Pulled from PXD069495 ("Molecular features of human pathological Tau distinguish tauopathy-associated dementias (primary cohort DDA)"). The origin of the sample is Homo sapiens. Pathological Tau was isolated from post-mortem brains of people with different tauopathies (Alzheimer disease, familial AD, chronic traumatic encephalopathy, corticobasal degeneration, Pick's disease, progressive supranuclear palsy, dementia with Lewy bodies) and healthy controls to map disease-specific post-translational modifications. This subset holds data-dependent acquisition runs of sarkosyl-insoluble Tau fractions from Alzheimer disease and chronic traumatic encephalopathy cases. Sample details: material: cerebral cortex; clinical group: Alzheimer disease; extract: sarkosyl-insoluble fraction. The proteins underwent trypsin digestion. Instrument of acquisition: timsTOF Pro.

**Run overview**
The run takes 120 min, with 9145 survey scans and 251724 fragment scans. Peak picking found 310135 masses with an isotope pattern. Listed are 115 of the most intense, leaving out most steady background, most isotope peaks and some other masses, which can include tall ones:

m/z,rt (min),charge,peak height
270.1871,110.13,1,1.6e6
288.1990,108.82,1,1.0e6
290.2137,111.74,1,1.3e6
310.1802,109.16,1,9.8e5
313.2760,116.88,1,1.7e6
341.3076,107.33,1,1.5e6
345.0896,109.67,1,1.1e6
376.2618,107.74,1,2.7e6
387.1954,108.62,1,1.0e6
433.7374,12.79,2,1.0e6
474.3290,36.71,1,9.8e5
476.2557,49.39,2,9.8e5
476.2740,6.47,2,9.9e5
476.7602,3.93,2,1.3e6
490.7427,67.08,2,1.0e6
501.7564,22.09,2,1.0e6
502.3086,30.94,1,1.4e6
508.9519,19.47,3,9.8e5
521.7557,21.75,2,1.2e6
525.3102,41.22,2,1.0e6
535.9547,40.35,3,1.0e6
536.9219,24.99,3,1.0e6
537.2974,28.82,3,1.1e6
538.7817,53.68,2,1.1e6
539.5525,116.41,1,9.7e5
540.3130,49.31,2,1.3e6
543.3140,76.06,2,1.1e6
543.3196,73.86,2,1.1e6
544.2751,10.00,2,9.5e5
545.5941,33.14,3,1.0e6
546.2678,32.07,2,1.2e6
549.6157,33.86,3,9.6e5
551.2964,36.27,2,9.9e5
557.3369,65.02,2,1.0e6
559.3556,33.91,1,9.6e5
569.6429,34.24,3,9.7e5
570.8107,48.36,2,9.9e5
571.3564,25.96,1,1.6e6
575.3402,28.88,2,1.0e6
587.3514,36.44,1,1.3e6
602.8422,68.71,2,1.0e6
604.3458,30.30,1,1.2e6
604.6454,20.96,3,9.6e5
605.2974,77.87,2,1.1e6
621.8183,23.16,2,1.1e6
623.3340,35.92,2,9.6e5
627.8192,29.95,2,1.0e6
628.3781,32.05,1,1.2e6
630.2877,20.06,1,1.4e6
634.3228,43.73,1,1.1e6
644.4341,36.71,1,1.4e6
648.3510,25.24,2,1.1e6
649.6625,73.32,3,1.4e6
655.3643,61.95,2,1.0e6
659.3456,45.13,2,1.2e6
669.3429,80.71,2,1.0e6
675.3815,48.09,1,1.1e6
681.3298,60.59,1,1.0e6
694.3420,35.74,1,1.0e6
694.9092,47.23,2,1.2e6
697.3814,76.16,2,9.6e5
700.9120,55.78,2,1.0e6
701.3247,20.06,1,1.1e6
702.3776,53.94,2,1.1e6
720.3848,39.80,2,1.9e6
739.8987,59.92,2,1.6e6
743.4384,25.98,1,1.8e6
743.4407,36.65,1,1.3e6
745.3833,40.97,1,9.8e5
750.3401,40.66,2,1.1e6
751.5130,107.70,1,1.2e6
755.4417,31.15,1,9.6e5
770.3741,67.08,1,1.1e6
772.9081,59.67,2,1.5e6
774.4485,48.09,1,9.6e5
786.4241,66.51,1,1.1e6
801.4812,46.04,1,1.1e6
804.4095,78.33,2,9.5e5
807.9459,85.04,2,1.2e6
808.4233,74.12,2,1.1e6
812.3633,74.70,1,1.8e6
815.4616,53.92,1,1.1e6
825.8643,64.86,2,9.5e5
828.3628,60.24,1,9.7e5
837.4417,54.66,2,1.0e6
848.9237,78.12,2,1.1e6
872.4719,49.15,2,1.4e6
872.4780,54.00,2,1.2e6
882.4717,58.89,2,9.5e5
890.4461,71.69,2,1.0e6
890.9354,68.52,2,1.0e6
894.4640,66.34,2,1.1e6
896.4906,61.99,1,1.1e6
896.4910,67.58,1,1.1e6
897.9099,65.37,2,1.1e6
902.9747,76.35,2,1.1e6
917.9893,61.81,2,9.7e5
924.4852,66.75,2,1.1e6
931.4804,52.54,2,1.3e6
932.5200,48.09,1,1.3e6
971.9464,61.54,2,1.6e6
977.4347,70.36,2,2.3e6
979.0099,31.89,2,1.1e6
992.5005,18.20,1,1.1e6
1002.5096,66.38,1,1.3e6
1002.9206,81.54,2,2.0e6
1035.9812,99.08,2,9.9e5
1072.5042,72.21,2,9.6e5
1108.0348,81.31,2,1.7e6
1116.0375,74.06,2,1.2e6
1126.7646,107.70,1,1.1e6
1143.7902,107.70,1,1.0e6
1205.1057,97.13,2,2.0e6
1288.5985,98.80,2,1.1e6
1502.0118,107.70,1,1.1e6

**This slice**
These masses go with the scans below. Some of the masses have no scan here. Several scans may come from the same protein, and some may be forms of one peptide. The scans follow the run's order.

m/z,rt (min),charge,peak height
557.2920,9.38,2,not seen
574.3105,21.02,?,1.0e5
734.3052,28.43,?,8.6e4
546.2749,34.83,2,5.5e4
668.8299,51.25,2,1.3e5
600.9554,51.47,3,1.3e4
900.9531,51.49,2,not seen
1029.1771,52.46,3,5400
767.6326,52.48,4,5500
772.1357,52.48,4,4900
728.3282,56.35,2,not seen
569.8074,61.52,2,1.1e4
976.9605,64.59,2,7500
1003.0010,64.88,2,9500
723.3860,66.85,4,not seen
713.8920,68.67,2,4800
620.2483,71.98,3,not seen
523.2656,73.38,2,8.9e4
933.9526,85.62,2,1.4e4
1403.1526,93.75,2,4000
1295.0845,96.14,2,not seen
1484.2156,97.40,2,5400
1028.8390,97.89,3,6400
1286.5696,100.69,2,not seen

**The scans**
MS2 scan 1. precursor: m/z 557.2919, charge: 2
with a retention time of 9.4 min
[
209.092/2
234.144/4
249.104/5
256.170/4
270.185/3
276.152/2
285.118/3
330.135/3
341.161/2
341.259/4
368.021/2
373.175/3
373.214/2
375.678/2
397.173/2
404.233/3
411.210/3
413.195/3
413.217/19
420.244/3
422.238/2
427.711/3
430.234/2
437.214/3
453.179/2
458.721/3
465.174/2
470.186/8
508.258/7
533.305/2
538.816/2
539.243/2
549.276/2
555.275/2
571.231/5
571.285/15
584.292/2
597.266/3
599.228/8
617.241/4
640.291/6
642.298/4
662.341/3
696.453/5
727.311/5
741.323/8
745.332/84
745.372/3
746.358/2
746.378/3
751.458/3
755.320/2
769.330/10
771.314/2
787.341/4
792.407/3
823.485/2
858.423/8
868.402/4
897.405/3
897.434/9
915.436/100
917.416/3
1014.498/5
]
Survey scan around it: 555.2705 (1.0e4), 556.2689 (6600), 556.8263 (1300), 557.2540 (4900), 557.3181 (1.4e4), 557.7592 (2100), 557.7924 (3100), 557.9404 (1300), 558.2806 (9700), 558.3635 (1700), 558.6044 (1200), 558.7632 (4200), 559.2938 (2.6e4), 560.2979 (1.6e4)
Sequence: VVGIC(+71.04)GTHEK
Estimated probability: 99%
Protein: Prostaglandin reductase 2 (PTGR2, Q8N8N7)
Annotation: 915.436 -> y8, 745.332 -> y6, 413.217 -> y3, 571.285 -> y5, 897.434 -> y8-H2O, 470.186 -> int(C(+71.04)GTH), 858.423 -> y7, 1014.498 -> y9, 727.311 -> y6-H2O, 256.170 -> b3, 373.175 -> y6(2+), 276.152 -> y2

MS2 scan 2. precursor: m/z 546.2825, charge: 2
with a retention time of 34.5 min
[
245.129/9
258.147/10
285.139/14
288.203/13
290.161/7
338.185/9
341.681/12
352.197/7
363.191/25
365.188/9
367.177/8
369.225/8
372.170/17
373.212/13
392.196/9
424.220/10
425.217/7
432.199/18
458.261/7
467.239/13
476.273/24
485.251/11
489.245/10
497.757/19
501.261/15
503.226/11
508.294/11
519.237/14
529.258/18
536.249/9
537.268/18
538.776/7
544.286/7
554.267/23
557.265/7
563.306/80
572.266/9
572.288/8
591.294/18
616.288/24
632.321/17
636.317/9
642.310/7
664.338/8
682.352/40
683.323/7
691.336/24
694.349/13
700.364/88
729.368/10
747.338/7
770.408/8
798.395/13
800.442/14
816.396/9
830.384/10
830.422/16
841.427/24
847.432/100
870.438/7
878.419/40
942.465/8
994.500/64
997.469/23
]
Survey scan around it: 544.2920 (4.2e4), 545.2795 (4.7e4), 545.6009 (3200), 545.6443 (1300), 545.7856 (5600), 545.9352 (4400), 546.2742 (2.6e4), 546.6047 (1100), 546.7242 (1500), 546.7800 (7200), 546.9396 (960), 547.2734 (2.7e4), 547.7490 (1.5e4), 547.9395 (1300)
Sequence: PFFHSLSEK
Estimated probability: 99%
Protein: Thioredoxin (TXN, P10599)
Annotation: 847.432 -> y7, 700.364 -> y6, 563.306 -> y5, 994.500 -> y8, 682.352 -> y6-H2O, 363.191 -> y3, 616.288 -> b5, 476.273 -> y4, 497.757 -> y8(2+), 529.258 -> b4, 372.170 -> int(FHS), 501.261 -> a4, 519.237 -> int(FFHS), 798.395 -> b7-H2O, 341.681 -> y6-H2O(2+), 485.251 -> int(FHSL), 258.147 -> y2-H2O, 424.220 -> y7(2+), 729.368 -> b6, 489.245 -> y8-NH3(2+), 245.129 -> b2, 338.185 -> int(HSL), 816.396 -> b7, 392.196 -> b3, 365.188 -> b6(2+), 425.217 -> int(HSLS), 458.261 -> y4-H2O

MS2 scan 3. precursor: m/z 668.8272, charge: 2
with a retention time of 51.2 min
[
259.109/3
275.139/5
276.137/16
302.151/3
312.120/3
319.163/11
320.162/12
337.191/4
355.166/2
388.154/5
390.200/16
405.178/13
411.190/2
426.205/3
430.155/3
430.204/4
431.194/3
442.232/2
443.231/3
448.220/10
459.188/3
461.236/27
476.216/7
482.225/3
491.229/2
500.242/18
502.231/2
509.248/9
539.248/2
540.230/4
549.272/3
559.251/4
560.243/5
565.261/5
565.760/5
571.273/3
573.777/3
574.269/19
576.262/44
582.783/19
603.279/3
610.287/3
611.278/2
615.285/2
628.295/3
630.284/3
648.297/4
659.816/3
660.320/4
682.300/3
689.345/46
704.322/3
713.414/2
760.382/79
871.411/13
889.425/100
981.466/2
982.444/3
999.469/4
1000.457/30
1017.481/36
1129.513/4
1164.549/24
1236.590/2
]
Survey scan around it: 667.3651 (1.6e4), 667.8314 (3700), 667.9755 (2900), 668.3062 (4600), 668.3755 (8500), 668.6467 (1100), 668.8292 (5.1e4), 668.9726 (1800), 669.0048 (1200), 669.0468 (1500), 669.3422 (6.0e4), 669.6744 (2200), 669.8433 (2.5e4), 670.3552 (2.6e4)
Sequence: TAFQEALDAAGDK
Estimated probability: 99%
Protein: Thioredoxin (TXN, P10599)
Annotation: 889.425 -> y9, 760.382 -> y8, 689.345 -> y7, 576.262 -> y6, 1017.481 -> y10, 1000.457 -> b10-H2O, 461.236 -> y5, 1164.549 -> y11, 574.269 -> y11-NH3(2+), 582.783 -> y11(2+), 500.242 -> y10-H2O(2+), 390.200 -> y4, 276.137 -> int(FQ), 871.411 -> y9-H2O, 405.178 -> int(FQE), 320.162 -> b3, 319.163 -> y3, 448.220 -> b4, 509.248 -> y10(2+), 476.216 -> int(AFQE), 560.243 -> b5-NH3, 660.320 -> prec-NH3(2+), 559.251 -> b5-H2O, 648.297 -> b6, 999.469 -> y10-H2O, 430.204 -> b4-H2O, 573.777 -> y11-H2O(2+), 443.231 -> y5-H2O, 659.816 -> prec-H2O(2+), 302.151 -> b3-H2O, 431.194 -> b4-NH3, 630.284 -> b6-H2O, 442.232 -> int(QEAL)

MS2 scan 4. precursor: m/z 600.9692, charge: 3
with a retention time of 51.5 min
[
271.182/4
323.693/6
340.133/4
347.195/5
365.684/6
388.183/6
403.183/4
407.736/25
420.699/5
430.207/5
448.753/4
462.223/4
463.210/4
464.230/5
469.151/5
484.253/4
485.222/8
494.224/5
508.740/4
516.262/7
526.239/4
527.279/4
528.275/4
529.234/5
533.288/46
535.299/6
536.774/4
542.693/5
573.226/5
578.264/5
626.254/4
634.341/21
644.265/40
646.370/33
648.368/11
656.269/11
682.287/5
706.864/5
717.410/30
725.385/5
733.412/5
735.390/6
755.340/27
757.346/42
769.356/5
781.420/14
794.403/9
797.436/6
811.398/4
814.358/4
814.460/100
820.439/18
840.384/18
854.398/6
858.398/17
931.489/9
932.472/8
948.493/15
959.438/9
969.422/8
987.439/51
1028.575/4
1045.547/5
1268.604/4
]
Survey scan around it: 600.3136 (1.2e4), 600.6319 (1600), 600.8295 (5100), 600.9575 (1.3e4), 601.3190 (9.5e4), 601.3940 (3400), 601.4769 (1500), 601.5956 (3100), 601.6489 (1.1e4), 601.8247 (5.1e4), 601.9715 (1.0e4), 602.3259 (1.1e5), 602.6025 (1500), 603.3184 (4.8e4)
Sequence: AGDREDITEPAIC(+71.04)ALR
Estimated probability: 99%
Protein: Catenin beta-1 (CTNNB1, P35222)
Annotation: 814.460 -> y7, 987.439 -> b9, 533.288 -> y4, 757.346 -> b7, 644.265 -> b6, 646.370 -> y5, 717.410 -> y6, 407.736 -> y7(2+), 840.384 -> b8-H2O, 858.398 -> b8, 959.438 -> a9, 485.222 -> b9-H2O(2+), 969.422 -> b9-H2O, 516.262 -> y4-NH3, 797.436 -> y7-NH3, 323.693 -> y5(2+), 494.224 -> b9(2+), 420.699 -> b8-H2O(2+), 529.234 -> b5, 578.264 -> b11(2+), 1268.604 -> b12, 626.254 -> b6-H2O, 271.182 -> y2-NH3

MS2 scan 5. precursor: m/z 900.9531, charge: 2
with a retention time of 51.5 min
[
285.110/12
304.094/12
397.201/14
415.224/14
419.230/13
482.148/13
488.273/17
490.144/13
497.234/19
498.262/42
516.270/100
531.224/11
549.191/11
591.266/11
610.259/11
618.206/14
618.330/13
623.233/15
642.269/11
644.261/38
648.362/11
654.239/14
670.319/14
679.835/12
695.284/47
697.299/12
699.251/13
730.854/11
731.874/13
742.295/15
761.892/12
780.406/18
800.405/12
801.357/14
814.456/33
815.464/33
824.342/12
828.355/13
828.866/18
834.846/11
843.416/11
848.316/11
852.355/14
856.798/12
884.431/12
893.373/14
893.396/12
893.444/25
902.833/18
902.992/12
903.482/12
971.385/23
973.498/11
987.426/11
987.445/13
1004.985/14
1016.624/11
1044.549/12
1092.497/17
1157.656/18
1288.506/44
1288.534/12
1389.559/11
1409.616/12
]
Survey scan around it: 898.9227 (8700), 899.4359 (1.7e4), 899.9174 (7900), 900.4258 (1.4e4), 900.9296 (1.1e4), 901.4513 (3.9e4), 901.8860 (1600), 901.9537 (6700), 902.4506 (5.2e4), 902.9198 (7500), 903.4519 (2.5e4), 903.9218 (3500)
Same neutral mass as scan 4, in a different charge state and at about the same time. Recurring here: that scan's b6, b9 and y7.
Sequence: AGDREDITEPAIC(+71.04)ALR
Estimated probability: 60%
Protein: Catenin beta-1 (CTNNB1, P35222), if the peptide is right
Annotation: 516.270 -> y4-NH3, 644.261 -> b6, 815.464 -> y7 13C, 814.456 -> y7, 1157.656 -> y10, 987.445 -> b9, 1044.549 -> y9

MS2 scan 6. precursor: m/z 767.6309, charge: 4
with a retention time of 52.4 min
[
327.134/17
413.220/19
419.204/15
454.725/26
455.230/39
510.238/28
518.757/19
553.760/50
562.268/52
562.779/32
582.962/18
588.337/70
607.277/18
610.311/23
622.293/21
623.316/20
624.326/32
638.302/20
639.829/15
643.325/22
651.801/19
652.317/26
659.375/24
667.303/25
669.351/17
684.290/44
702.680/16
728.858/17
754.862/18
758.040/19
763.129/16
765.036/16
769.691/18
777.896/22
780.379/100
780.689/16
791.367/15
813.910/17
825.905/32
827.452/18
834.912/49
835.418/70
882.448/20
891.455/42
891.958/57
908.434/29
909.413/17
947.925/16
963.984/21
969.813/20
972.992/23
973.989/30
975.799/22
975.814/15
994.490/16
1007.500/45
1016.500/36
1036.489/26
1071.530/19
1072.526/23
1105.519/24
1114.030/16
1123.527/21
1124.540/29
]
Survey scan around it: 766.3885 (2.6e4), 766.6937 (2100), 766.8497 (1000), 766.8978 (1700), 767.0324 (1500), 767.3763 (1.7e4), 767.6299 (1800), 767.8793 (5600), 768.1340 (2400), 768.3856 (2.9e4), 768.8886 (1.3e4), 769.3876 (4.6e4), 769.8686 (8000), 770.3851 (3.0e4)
Sequence: AAVSHWQQQSYLDSGIHSGAT(-18.01)TTAPSLSGK
Estimated probability: 5%
Other possibilities: AAVSHWQQQSYLDSGIHSGATT(-18.01)TAPSLSGK (confidence 5%); AAVSHWQQQSYLDSGIHSGATTT(-18.01)APSLSGK (confidence 5%); AAVSHWQQQSYLDSGIHS(-18.01)GATTTAPSLSGK (confidence 5%)
The doubt is over which residue is modified.
Protein: Catenin beta-1 (CTNNB1, P35222), if the peptide is right
Annotation (top candidate): 780.379 -> b7, 588.337 -> y6, 835.418 -> y18(2+) 13C, 891.958 -> y19(2+) 13C, 562.268 -> b10(2+), 553.760 -> b10-NH3(2+), 834.912 -> y18(2+), 1007.500 -> y21-H2O(2+), 891.455 -> y19(2+), 1016.500 -> y21(2+), 825.905 -> y18-H2O(2+), 624.326 -> a6, 908.434 -> b8, 1124.540 -> b10 13C, 510.238 -> b9-NH3(2+), 652.317 -> b6, 454.725 -> b8(2+), 1036.489 -> b9, 659.375 -> y7, 1105.519 -> b10-H2O, 972.992 -> y20(2+), 963.984 -> y20-H2O(2+), 1123.527 -> b10, 882.448 -> y19-H2O(2+), 1071.530 -> y22-H2O(2+), 518.757 -> b9(2+), 763.129 -> prec-H2O(4+), 975.814 -> y28(3+), 639.829 -> y14-H2O(2+)

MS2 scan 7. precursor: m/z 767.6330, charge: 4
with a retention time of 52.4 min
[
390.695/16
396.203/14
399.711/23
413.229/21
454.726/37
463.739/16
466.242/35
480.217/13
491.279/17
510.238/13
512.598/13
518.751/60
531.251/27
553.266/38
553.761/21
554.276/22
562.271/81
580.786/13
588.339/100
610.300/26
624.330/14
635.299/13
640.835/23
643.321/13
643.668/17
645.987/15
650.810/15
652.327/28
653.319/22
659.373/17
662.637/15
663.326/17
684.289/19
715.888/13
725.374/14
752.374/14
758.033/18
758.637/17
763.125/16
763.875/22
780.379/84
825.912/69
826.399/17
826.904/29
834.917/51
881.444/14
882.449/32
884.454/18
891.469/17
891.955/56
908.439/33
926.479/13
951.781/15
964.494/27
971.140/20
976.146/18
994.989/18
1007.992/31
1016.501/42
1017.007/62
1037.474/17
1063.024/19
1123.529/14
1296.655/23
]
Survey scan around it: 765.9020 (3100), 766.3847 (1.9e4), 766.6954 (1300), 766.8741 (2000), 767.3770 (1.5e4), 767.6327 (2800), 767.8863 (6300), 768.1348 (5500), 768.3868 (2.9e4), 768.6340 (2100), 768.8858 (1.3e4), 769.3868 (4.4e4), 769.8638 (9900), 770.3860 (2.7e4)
Sequence: AAVSHWQQQSYLDSGIHSGATTT(-18.01)APSLSGK
Estimated probability: 10%
Other possibilities: AAVSHWQQQSYLDSGIHSGAT(-18.01)TTAPSLSGK (confidence 10%); AAVSHWQQQSYLDSGIHSGATT(-18.01)TAPSLSGK (confidence 10%); AAVSHWQQQSYLDSGIHS(-18.01)GATTTAPSLSGK (confidence 5%)
The doubt is over which residue is modified.
Protein: Catenin beta-1 (CTNNB1, P35222), if the peptide is right
Annotation (top candidate): 588.339 -> y6, 780.379 -> b7, 562.271 -> b10(2+), 825.912 -> y18-H2O(2+), 1017.007 -> y21(2+) 13C, 518.751 -> b9(2+), 834.917 -> y18(2+), 1016.501 -> y21(2+), 553.266 -> b10-H2O(2+), 454.726 -> b8(2+), 466.242 -> b5, 908.439 -> b8, 882.449 -> y19-H2O(2+), 1007.992 -> y21-NH3(2+), 826.904 -> y18-NH3(2+) 13C, 652.327 -> b6, 1296.655 -> y14, 553.761 -> b10-NH3(2+), 413.229 -> y9-H2O(2+), 491.279 -> y5, 891.469 -> y19(2+), 659.373 -> y7, 826.399 -> y18-NH3(2+), 390.695 -> b7(2+), 763.125 -> prec-H2O(4+), 725.374 -> y8-NH3, 624.330 -> a6, 1123.529 -> b10, 926.479 -> y10-H2O, 510.238 -> b9-NH3(2+)

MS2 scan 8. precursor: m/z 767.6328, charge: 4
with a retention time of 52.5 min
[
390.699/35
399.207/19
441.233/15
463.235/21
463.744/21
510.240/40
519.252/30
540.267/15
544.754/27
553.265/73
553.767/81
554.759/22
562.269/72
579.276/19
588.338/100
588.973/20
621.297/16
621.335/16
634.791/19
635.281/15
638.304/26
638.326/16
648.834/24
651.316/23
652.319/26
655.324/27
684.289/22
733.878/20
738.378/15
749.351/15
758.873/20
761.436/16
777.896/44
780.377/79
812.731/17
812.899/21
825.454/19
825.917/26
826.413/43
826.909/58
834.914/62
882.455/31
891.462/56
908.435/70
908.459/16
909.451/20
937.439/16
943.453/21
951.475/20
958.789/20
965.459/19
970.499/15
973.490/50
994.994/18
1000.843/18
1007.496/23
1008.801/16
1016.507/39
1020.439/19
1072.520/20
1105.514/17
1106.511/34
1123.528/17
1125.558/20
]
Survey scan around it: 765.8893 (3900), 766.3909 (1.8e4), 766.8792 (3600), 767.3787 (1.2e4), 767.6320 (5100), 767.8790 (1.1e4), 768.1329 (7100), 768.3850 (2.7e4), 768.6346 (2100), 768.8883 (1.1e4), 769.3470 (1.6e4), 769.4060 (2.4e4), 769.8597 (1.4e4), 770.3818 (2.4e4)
Sequence: AAVSHWQQQSYLDSGIHSGATT(-18.01)TAPSLSGK
Estimated probability: 15%
Other possibilities: AAVSHWQQQSYLDSGIHSGATTT(-18.01)APSLSGK (confidence 15%); AAVSHWQQQSYLDSGIHSGAT(-18.01)TTAPSLSGK (confidence 5%)
The doubt is over which residue is modified.
Protein: Catenin beta-1 (CTNNB1, P35222), if the peptide is right
Annotation (top candidate): 588.338 -> y6, 553.767 -> b10-H2O(2+) 13C, 780.377 -> b7, 553.265 -> b10-H2O(2+), 562.269 -> b10(2+), 908.435 -> b8, 834.914 -> y18(2+), 826.909 -> y18-NH3(2+) 13C, 891.462 -> y19(2+), 826.413 -> y18-NH3(2+), 510.240 -> b9-NH3(2+), 1016.507 -> y21(2+), 390.699 -> b7(2+), 1106.511 -> b10-NH3, 882.455 -> y19-H2O(2+), 825.917 -> y18-H2O(2+), 652.319 -> b6, 648.834 -> y14(2+), 1007.496 -> y21-H2O(2+), 463.744 -> y10-H2O(2+), 733.878 -> y16(2+), 825.454 -> y9-H2O, 634.791 -> b11-H2O(2+), 1105.514 -> b10-H2O, 1123.528 -> b10, 635.281 -> b11-NH3(2+), 749.351 -> b13-NH3(2+)

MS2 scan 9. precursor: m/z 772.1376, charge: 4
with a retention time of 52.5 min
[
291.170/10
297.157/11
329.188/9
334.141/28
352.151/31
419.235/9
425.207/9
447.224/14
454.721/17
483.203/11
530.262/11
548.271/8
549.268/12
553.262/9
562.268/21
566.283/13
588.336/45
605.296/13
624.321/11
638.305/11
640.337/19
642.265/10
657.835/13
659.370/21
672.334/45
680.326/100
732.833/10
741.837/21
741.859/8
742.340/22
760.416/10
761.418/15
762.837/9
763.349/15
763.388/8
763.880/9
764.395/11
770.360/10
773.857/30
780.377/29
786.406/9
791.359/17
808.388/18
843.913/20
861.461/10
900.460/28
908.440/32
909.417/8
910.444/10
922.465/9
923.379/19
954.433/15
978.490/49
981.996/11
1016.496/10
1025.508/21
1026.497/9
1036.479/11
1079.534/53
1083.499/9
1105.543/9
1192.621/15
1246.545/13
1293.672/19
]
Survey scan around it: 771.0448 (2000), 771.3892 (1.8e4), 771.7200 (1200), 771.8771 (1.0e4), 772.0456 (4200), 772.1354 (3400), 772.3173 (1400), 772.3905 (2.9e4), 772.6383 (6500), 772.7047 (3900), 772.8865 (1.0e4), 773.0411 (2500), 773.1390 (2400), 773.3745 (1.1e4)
Sequence: AAVSHWQQQSYLDSGIHSGATTTAPSLSGK
Estimated probability: 90%
Protein: Catenin beta-1 (CTNNB1, P35222)
Annotation: 588.336 -> y6, 908.440 -> b8, 780.377 -> b7, 900.460 -> y19(2+), 742.340 -> b21(3+), 1025.508 -> y21(2+), 562.268 -> b10(2+), 659.370 -> y7, 843.913 -> y18(2+), 454.721 -> b8(2+), 763.349 -> b7-NH3, 657.835 -> y14(2+), 981.996 -> y20(2+), 1036.479 -> b9, 760.416 -> y8, 291.170 -> y3, 861.461 -> y9, 1016.496 -> y21-H2O(2+), 329.188 -> b4, 786.406 -> y17(2+), 553.262 -> b10-H2O(2+)
Another precursor seems to contribute: SYTITGLQPGTDYK, charge 2, m/z 772.39; its peaks: 352.151 -> b3, 566.283 -> b5, 680.326 -> y6, 808.388 -> y7, 978.490 -> y9, 1079.534 -> y10, 1192.621 -> y11, 1293.672 -> y12

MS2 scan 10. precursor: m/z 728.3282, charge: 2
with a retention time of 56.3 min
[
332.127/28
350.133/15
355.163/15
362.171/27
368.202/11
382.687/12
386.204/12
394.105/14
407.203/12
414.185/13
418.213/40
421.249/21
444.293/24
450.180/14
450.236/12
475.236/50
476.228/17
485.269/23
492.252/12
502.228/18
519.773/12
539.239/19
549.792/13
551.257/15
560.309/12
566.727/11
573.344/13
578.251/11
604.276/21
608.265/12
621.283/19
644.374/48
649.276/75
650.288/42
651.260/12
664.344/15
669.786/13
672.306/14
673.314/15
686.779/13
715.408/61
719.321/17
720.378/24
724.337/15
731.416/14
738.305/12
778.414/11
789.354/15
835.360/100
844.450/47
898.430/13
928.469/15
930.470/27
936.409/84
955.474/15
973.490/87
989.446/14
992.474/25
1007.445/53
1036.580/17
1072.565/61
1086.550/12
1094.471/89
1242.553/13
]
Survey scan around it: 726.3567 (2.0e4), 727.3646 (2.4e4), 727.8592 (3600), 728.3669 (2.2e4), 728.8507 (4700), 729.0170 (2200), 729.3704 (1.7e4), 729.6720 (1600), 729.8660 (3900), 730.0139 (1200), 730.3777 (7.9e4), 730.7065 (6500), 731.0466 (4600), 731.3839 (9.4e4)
Sequence: VDFSATWC(+71.04)GPC(+71.04)K
Estimated probability: 99%
Protein: Thioredoxin (TXN, P10599)
Annotation: 835.360 -> y6, 1094.471 -> y9, 936.409 -> y7, 649.276 -> y5, 1007.445 -> y8, 475.236 -> y4, 418.213 -> y3, 332.127 -> int(DFS-H2O), 362.171 -> b3, 621.283 -> b6, 502.228 -> b5-H2O, 719.321 -> prec-H2O(2+), 789.354 -> b7-H2O, 350.133 -> int(DFS), 669.786 -> y11-H2O(2+)

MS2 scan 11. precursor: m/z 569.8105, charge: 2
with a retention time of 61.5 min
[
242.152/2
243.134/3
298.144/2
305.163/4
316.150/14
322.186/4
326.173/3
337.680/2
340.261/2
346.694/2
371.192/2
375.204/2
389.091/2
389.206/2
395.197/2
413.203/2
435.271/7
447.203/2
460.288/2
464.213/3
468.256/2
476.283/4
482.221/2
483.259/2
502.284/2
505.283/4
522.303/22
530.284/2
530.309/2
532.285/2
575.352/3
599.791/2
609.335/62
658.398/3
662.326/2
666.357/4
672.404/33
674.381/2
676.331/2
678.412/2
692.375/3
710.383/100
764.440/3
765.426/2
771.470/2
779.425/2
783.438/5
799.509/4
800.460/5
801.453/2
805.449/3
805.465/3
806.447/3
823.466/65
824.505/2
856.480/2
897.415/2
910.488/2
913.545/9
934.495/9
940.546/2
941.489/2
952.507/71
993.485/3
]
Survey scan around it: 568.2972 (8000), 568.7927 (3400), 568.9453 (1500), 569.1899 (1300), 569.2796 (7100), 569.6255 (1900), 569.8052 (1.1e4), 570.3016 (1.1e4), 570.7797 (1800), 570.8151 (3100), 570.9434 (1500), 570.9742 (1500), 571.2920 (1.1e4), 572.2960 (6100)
Sequence: SVELTSSLFR
Estimated probability: 99%
Protein: Catenin beta-1 (CTNNB1, P35222)
Annotation: 710.383 -> y6, 952.507 -> y8, 823.466 -> y7, 609.335 -> y5, 522.303 -> y4, 316.150 -> b3, 934.495 -> y8-H2O, 435.271 -> y3, 322.186 -> y2, 305.163 -> y2-NH3, 806.447 -> y7-NH3, 805.449 -> y7-H2O, 692.375 -> y6-H2O, 243.134 -> int(EL), 502.284 -> a5, 530.284 -> b5

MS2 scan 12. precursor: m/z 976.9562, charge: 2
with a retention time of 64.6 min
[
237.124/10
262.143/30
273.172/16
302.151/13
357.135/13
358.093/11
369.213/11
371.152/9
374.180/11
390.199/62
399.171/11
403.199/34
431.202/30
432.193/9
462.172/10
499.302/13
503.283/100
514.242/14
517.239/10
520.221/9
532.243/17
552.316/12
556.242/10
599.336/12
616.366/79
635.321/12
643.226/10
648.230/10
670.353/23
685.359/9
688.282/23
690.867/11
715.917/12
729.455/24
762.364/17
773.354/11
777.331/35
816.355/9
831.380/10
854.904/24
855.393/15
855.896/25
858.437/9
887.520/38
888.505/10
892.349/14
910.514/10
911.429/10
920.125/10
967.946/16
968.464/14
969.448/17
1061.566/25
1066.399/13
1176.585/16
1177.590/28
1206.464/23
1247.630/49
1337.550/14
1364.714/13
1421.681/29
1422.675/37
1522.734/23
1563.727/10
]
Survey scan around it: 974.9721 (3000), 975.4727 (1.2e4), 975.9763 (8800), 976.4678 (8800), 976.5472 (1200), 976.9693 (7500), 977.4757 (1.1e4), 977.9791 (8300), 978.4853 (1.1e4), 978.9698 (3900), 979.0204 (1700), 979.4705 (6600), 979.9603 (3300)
Sequence: MLGETC(+71.04)ADC(+71.04)GTILLQDK
Estimated probability: 99%
Protein: Protein ZNRD2 (ZNRD2, O60232)
Annotation: 503.283 -> y4, 616.366 -> y5, 390.199 -> y3, 1247.630 -> y11, 887.520 -> y8, 1422.675 -> y12 13C, 777.331 -> b7, 403.199 -> a4, 431.202 -> b4, 262.143 -> y2, 1421.681 -> y12, 1061.566 -> y9, 729.455 -> y6, 854.904 -> y15(2+), 688.282 -> b6-H2O, 1522.734 -> y13, 1206.464 -> b11-H2O, 532.243 -> b5, 1176.585 -> y10, 967.946 -> prec-H2O(2+), 514.242 -> b5-H2O, 892.349 -> b8, 968.464 -> prec-NH3(2+), 1337.550 -> b12, 302.151 -> b3, 1066.399 -> b9, 599.336 -> y5-NH3, 1563.727 -> b14, 911.429 -> y16(2+)

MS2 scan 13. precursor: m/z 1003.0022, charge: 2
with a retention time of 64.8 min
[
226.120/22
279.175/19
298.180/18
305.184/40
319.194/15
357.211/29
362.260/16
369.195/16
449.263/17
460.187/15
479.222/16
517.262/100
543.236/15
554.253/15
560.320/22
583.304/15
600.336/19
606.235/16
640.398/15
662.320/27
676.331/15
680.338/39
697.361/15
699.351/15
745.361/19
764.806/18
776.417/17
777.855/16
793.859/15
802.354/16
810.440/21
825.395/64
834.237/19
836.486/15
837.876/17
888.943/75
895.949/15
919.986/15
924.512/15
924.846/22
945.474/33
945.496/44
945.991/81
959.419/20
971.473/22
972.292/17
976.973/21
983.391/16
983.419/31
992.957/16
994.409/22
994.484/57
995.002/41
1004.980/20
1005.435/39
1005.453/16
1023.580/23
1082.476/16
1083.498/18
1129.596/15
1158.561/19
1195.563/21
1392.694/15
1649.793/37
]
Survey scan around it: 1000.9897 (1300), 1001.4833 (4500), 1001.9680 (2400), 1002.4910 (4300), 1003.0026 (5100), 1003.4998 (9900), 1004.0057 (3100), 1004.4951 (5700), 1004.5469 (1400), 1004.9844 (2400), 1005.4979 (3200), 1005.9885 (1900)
Sequence: DIKPENLLVC(+71.04)EYPDGTK
Estimated probability: 99%
Protein: Serine/threonine-protein kinase DCLK2 (DCLK2, Q8N568)
Annotation: 517.262 -> y5, 945.991 -> y16(2+) 13C, 888.943 -> y15(2+), 994.484 -> prec-NH3(2+), 945.496 -> y16(2+), 305.184 -> y3, 680.338 -> y6, 983.419 -> y8, 357.211 -> b3, 662.320 -> y6-H2O, 810.440 -> b7, 1195.563 -> y10, 1082.476 -> y9, 583.304 -> b5, 697.361 -> b6

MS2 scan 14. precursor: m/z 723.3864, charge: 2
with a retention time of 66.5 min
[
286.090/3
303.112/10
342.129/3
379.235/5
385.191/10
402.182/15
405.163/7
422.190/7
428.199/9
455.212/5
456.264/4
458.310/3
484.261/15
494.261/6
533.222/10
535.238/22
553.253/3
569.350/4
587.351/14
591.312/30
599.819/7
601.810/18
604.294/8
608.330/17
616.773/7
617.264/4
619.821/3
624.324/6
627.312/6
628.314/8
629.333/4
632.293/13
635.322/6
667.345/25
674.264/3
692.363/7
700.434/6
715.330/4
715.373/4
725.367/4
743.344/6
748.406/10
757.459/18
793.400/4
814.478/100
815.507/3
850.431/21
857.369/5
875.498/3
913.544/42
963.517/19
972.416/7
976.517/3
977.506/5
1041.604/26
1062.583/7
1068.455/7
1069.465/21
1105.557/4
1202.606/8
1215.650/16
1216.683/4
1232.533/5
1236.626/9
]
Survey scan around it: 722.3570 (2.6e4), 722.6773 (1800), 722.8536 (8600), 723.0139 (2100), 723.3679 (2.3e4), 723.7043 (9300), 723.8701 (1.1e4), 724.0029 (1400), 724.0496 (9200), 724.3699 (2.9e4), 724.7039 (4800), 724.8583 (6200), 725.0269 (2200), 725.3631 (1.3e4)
Sequence: MVC(+71.04)QVGGIEALVR
Estimated probability: 99%
Protein: Catenin beta-1 (CTNNB1, P35222)
Annotation: 814.478 -> y8, 913.544 -> y9, 1041.604 -> y10, 757.459 -> y7, 608.330 -> y11(2+), 1215.650 -> y11, 402.182 -> int(VC(+71.04)Q), 587.351 -> y5, 632.293 -> b5, 533.222 -> b4, 303.112 -> int(C(+71.04)Q), 604.294 -> a5, 599.819 -> y11-NH3(2+), 405.163 -> b3, 700.434 -> y6, 379.235 -> y7(2+), 458.310 -> y4

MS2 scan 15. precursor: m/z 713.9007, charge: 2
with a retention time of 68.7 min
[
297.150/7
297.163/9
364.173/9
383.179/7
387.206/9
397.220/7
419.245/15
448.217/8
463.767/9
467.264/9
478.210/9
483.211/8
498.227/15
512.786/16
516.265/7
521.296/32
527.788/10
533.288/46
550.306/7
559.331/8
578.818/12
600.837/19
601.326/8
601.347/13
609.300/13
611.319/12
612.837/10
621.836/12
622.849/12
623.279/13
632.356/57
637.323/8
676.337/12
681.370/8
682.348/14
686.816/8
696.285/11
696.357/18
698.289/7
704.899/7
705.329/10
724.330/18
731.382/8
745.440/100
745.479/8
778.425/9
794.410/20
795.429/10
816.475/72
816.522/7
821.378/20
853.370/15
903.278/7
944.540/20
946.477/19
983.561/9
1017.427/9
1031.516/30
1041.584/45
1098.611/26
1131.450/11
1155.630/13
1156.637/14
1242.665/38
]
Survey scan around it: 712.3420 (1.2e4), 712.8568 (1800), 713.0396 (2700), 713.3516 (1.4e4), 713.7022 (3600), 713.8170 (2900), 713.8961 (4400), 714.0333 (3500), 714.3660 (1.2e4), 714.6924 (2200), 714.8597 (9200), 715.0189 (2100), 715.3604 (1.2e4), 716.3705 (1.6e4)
Sequence: LASGGPQALVNIMR
Estimated probability: 99%
Protein: Catenin beta-1 (CTNNB1, P35222)
Annotation: 745.440 -> y6, 816.475 -> y7, 632.356 -> y5, 533.288 -> y4, 1041.584 -> y9, 1242.665 -> y12, 521.296 -> y9(2+), 1098.611 -> y10, 944.540 -> y8, 512.786 -> y9-NH3(2+), 419.245 -> y3, 1156.637 -> y11 13C, 682.348 -> b8, 1155.630 -> y11, 611.319 -> b7, 621.836 -> y12(2+), 795.429 -> b9, 612.837 -> y12-H2O(2+), 704.899 -> prec-H2O(2+), 516.265 -> y4-NH3

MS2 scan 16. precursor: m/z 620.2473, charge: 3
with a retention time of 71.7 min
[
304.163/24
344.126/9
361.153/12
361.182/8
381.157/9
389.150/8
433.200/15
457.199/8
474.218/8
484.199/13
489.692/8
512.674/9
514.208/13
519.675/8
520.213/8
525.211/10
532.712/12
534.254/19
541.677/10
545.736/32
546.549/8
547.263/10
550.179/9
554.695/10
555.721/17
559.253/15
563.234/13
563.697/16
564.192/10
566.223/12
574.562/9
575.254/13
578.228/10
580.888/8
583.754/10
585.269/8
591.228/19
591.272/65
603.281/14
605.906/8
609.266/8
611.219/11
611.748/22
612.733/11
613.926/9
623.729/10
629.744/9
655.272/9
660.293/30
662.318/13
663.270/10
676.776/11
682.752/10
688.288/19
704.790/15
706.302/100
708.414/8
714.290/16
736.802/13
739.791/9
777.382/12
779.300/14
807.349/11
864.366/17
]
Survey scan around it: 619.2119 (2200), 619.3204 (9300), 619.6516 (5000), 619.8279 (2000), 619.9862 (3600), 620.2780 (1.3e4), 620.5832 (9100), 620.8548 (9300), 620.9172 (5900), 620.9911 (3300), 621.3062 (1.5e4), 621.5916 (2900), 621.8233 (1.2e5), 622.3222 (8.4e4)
Sequence: unassigned

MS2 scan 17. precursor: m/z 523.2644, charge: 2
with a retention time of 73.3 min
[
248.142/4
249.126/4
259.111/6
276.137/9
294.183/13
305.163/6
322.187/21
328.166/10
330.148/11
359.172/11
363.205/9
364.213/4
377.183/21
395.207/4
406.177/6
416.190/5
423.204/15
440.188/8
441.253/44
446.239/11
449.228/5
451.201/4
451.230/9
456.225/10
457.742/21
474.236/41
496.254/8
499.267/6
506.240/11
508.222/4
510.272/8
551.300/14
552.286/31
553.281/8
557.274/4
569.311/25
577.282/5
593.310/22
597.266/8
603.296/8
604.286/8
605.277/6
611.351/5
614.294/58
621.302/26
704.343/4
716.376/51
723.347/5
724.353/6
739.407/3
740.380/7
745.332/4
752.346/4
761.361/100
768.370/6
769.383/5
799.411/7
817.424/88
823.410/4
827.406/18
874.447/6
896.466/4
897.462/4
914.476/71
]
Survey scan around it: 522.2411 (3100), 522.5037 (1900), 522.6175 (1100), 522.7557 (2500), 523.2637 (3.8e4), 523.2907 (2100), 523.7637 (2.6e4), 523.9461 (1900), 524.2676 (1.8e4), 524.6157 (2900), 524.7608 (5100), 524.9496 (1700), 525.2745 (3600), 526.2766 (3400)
Sequence: MPTFQFFK
Estimated probability: 99%
Protein: Thioredoxin (TXN, P10599)
Annotation: 817.424 -> y6, 914.476 -> y7, 716.376 -> y5, 441.253 -> y3, 474.236 -> int(PTFQ), 552.286 -> y4-NH3, 621.302 -> int(PTFQF), 569.311 -> y4, 377.183 -> int(TFQ), 457.742 -> y7(2+), 423.204 -> int(FQF), 551.300 -> y4-H2O, 294.183 -> y2, 330.148 -> b3, 359.172 -> int(TFQ-H2O), 799.411 -> y6-H2O, 768.370 -> int(PTFQFF), 605.277 -> b5, 724.353 -> a6, 577.282 -> a5, 449.228 -> y7-NH3(2+), 897.462 -> y7-NH3, 752.346 -> b6, 896.466 -> y7-H2O

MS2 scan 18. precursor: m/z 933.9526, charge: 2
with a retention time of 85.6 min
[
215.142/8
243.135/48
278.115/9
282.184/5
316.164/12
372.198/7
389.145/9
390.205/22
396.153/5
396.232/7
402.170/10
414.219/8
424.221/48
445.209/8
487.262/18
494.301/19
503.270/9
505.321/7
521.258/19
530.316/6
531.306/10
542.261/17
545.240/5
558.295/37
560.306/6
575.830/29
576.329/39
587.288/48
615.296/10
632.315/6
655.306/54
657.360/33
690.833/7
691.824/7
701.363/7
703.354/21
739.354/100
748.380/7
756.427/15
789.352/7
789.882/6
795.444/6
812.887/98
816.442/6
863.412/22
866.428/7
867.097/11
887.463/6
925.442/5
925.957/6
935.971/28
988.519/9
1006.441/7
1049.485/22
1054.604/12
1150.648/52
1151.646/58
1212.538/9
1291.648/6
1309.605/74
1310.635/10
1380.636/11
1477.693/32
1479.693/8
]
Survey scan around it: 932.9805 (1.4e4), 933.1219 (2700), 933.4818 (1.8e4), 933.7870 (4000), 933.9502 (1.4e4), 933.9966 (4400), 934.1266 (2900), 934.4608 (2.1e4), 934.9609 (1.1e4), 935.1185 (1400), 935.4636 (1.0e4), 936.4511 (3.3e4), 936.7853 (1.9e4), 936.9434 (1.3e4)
Sequence: LEFPAPYWDNITDSAK
Estimated probability: 99%
Protein: Serine/threonine-protein kinase DCLK2 (DCLK2, Q8N568)
Annotation: 739.354 -> y13(2+), 812.887 -> y14(2+), 1309.605 -> y11, 655.306 -> y11(2+), 243.135 -> b2, 558.295 -> b5, 1477.693 -> y13, 390.205 -> b3, 1049.485 -> y9, 863.412 -> y8, 521.258 -> y5, 487.262 -> b4, 316.164 -> int(FPA), 1380.636 -> y12, 615.296 -> int(PAPYW), 1212.538 -> y10, 215.142 -> a2, 445.209 -> int(EFPA), 372.198 -> b3-H2O, 748.380 -> y7, 690.833 -> y12(2+), 925.442 -> prec-NH3(2+)

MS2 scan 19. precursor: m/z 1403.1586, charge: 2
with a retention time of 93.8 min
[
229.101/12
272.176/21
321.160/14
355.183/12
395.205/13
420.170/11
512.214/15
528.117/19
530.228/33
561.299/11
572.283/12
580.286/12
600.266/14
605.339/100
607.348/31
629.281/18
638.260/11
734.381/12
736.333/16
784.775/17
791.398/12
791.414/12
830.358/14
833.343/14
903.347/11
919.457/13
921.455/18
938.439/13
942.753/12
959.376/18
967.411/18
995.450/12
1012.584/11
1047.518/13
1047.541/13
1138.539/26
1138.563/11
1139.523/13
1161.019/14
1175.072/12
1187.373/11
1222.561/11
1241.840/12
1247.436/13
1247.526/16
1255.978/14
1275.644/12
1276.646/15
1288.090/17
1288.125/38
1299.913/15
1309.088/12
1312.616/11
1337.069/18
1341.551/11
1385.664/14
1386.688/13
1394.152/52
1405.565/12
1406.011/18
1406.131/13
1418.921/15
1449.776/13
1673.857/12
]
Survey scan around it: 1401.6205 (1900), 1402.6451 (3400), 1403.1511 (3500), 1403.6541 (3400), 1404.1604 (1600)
Sequence: TEPMAWN(+0.98)ETADLGLDIGAQGEPLGYR
Estimated probability: 60%
Other possibilities: TEPMAWNETADLGLDIGAQGEPLGYR isolated at M+1 (confidence 20%)
Either deamidation, or the instrument picked a heavier isotope.
Protein: Catenin beta-1 (CTNNB1, P35222), if the peptide is right
Annotation (top candidate): 605.339 -> y5, 1394.152 -> prec-H2O(2+), 1288.125 -> y24(2+), 530.228 -> b5, 1138.539 -> y21(2+), 512.214 -> b5-H2O, 1276.646 -> y12 13C, 321.160 -> y2-NH3, 1047.518 -> y10, 919.457 -> y8, 395.205 -> y3, 791.398 -> y7, 1673.857 -> y16, 1275.644 -> y12, 734.381 -> y6

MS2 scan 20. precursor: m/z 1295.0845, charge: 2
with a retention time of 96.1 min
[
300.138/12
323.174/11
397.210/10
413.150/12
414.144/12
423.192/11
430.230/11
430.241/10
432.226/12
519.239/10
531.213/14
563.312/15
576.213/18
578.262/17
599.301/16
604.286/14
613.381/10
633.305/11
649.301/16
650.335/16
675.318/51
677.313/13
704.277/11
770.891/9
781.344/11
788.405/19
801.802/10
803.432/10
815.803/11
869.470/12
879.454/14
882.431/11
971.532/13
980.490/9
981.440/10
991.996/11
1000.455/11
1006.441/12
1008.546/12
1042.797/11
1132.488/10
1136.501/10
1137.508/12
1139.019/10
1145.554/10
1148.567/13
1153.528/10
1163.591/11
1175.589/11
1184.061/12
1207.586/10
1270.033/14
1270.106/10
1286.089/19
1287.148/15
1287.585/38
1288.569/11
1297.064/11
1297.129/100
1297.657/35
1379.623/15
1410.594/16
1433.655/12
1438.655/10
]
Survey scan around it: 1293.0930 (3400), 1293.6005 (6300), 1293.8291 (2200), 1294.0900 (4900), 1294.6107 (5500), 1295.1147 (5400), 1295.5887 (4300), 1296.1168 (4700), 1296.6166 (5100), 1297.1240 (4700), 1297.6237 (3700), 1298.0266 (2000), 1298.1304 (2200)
Sequence: QVTC(+71.04)LQDFFGDDDVFIAC(+71.04)GPEK
Estimated probability: 90%
Protein: Serine/threonine-protein kinase DCLK2 (DCLK2, Q8N568)
Annotation: 675.318 -> y6, 1286.089 -> prec-H2O(2+), 788.405 -> y7, 599.301 -> b5-NH3, 1379.623 -> y12, 604.286 -> y5, 1137.508 -> b9-NH3 13C, 430.230 -> y4, 1136.501 -> b9-NH3, 1153.528 -> b9

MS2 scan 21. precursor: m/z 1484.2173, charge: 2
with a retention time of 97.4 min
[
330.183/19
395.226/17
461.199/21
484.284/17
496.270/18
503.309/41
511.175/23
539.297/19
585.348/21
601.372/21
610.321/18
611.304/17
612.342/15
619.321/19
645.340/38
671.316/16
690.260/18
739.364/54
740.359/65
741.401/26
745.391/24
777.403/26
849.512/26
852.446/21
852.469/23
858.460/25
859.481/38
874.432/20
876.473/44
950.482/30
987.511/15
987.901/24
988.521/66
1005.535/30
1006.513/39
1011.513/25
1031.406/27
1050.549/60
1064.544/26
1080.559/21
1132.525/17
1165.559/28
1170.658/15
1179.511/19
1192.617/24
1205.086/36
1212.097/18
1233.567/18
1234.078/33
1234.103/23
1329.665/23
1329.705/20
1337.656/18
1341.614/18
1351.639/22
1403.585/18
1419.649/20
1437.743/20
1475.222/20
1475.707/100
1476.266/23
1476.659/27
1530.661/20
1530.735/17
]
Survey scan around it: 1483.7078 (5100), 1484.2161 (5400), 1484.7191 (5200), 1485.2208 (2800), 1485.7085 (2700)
Sequence: SSLTIQFVEGQFVDSYDPTIENTFTK isolated at M+1
Estimated probability: 55%
Other possibilities: SSLTIQFVEGQ(+0.98)FVDSYDPTIENTFTK (confidence 30%)
Either deamidation, or the instrument picked a heavier isotope.
Protein: GTP-binding protein Rheb (RHEB, Q15382)
Annotation (top candidate): 988.521 -> b9-H2O 13C, 1050.549 -> y9, 739.364 -> y6, 876.473 -> b8, 1005.535 -> b9, 1165.559 -> y10, 777.403 -> b7, 858.460 -> b8-H2O, 852.446 -> y7, 1530.661 -> y13, 1475.222 -> prec-NH3(2+), 496.270 -> y4, 610.321 -> y5, 1337.656 -> b12, 395.226 -> y3, 484.284 -> b5-H2O, 612.342 -> b6-H2O, 987.511 -> b9-H2O

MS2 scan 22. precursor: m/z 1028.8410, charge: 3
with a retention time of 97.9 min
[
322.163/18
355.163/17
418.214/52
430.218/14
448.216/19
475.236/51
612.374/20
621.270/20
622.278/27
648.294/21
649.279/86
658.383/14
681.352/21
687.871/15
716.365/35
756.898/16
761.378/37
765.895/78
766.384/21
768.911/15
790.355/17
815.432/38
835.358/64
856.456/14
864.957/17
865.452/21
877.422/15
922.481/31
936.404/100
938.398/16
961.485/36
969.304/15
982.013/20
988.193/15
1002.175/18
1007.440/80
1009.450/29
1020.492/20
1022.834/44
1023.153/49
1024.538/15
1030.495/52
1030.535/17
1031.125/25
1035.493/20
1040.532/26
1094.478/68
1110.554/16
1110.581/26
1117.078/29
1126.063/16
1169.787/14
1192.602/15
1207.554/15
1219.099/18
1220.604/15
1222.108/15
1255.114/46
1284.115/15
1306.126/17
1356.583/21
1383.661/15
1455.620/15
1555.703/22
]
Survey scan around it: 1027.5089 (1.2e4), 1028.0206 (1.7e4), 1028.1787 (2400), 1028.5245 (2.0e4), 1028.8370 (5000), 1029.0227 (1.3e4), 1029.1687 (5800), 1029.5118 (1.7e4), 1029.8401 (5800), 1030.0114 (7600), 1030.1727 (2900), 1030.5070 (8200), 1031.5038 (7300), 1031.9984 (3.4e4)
Relative to scan 10, the neutral mass is about 1628.86 Da heavier. Shared peaks include that scan's y3, y4, y5, y6, y7, y8 and y9.
Sequence: TAFQEALDAAGDKLVVVDFSATWC(+71.04)GPC(+71.04)K
Estimated probability: 99%
Protein: Thioredoxin (TXN, P10599)
Annotation: 936.404 -> y7, 649.279 -> y5, 1007.440 -> y8, 765.895 -> b15(2+), 1094.478 -> y9, 835.358 -> y6, 418.214 -> y3, 475.236 -> y4, 1023.153 -> prec-NH3(3+), 1022.834 -> prec-H2O(3+), 815.432 -> b16(2+), 761.378 -> b7, 716.365 -> b14(2+), 922.481 -> b18(2+), 648.294 -> b6, 865.452 -> b17(2+) 13C, 1356.583 -> y11, 621.270 -> y10(2+), 448.216 -> b4, 1219.099 -> y22(2+), 864.957 -> b17(2+), 1030.535 -> b20-H2O(2+), 756.898 -> b15-H2O(2+), 1455.620 -> y12, 856.456 -> b17-NH3(2+)

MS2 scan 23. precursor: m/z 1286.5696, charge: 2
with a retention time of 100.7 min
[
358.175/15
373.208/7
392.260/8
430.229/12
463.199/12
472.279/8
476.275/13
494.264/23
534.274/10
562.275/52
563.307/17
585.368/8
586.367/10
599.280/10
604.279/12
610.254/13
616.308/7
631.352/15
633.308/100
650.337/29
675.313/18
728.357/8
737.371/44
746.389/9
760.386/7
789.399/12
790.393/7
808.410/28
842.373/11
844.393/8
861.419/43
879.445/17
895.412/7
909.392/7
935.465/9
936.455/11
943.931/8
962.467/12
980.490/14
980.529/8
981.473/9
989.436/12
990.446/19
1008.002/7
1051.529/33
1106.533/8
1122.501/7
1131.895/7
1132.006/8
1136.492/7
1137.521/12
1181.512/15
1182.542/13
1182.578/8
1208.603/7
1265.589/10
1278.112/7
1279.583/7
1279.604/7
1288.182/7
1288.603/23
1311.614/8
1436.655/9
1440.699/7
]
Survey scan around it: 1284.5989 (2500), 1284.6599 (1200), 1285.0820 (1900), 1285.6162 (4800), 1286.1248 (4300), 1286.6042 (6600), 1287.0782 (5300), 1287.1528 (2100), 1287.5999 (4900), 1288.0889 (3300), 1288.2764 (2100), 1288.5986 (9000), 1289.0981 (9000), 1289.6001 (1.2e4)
Against scan 20, this peptide measures about 17.03 Da lighter. Shared peaks include scan 20's y4, y5 and y6. Moved by the same mass: scan 20's b9 to 1136.492.
Sequence: (-17.03)-QVTC(+71.04)LQDFFGDDDVFIAC(+71.04)GPEK
Estimated probability: 90%
Protein: Serine/threonine-protein kinase DCLK2 (DCLK2, Q8N568)
Annotation: 675.313 -> y6, 1181.512 -> y20(2+), 989.436 -> b8, 430.229 -> y4, 604.279 -> y5, 842.373 -> b7, 599.280 -> b5, 1436.655 -> y13, 935.465 -> y8, 373.208 -> y3, 1136.492 -> b9, 1122.501 -> y19-NH3(2+)

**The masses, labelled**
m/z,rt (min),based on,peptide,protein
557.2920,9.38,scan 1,VVGIC(+71.04)GTHEK,PTGR2
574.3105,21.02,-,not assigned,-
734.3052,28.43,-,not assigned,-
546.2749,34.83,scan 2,PFFHSLSEK,TXN
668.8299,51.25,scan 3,TAFQEALDAAGDK,TXN
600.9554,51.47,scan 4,AGDREDITEPAIC(+71.04)ALR,CTNNB1
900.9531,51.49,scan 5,AGDREDITEPAIC(+71.04)ALR (uncertain),"CTNNB1, if the peptide is right"
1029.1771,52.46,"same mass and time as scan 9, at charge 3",AAVSHWQQQSYLDSGIHSGATTTAPSLSGK,CTNNB1
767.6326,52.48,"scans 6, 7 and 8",AAVSHWQQQSYLDSGIHSGATT(-18.01)TAPSLSGK (only a guess),"CTNNB1, if the peptide is right"
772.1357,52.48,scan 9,AAVSHWQQQSYLDSGIHSGATTTAPSLSGK,CTNNB1
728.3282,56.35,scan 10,VDFSATWC(+71.04)GPC(+71.04)K,TXN
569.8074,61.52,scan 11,SVELTSSLFR,CTNNB1
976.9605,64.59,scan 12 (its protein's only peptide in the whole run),MLGETC(+71.04)ADC(+71.04)GTILLQDK,ZNRD2 (rests on one peptide)
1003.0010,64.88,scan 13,DIKPENLLVC(+71.04)EYPDGTK,DCLK2
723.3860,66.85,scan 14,MVC(+71.04)QVGGIEALVR,CTNNB1
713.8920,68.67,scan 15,LASGGPQALVNIMR,CTNNB1
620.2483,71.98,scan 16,not assigned,-
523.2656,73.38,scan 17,MPTFQFFK,TXN
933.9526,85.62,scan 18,LEFPAPYWDNITDSAK,DCLK2
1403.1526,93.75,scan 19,TEPMAWN(+0.98)ETADLGLDIGAQGEPLGYR (uncertain),"CTNNB1, if the peptide is right"
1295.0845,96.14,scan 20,QVTC(+71.04)LQDFFGDDDVFIAC(+71.04)GPEK,DCLK2
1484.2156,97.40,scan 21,SSLTIQFVEGQFVDSYDPTIENTFTK isolated at M+1 (uncertain),RHEB
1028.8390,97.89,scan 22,TAFQEALDAAGDKLVVVDFSATWC(+71.04)GPC(+71.04)K,TXN
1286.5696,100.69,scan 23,(-17.03)-QVTC(+71.04)LQDFFGDDDVFIAC(+71.04)GPEK,DCLK2

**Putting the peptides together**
- Scans 2, 3, 10, 17 and 22: 5 peptides of Thioredoxin (TXN, P10599). These scans cover residues 9-36, 40-48 and 74-81 of its 105 residues.
- Scans 4, 9, 11, 14 and 15: 5 peptides of Catenin beta-1 (CTNNB1, P35222). These scans cover residues 20-49, 316-329, 437-449, 454-469 and 675-684 of its 781 residues. Scans 5, 6, 7, 8 and 19 may belong here too.
- Scans 13, 18, 20 and 23: 3 peptides of Serine/threonine-protein kinase DCLK2 (DCLK2, Q8N568). These scans cover residues 252-273, 515-531 and 610-625 of its 766 residues.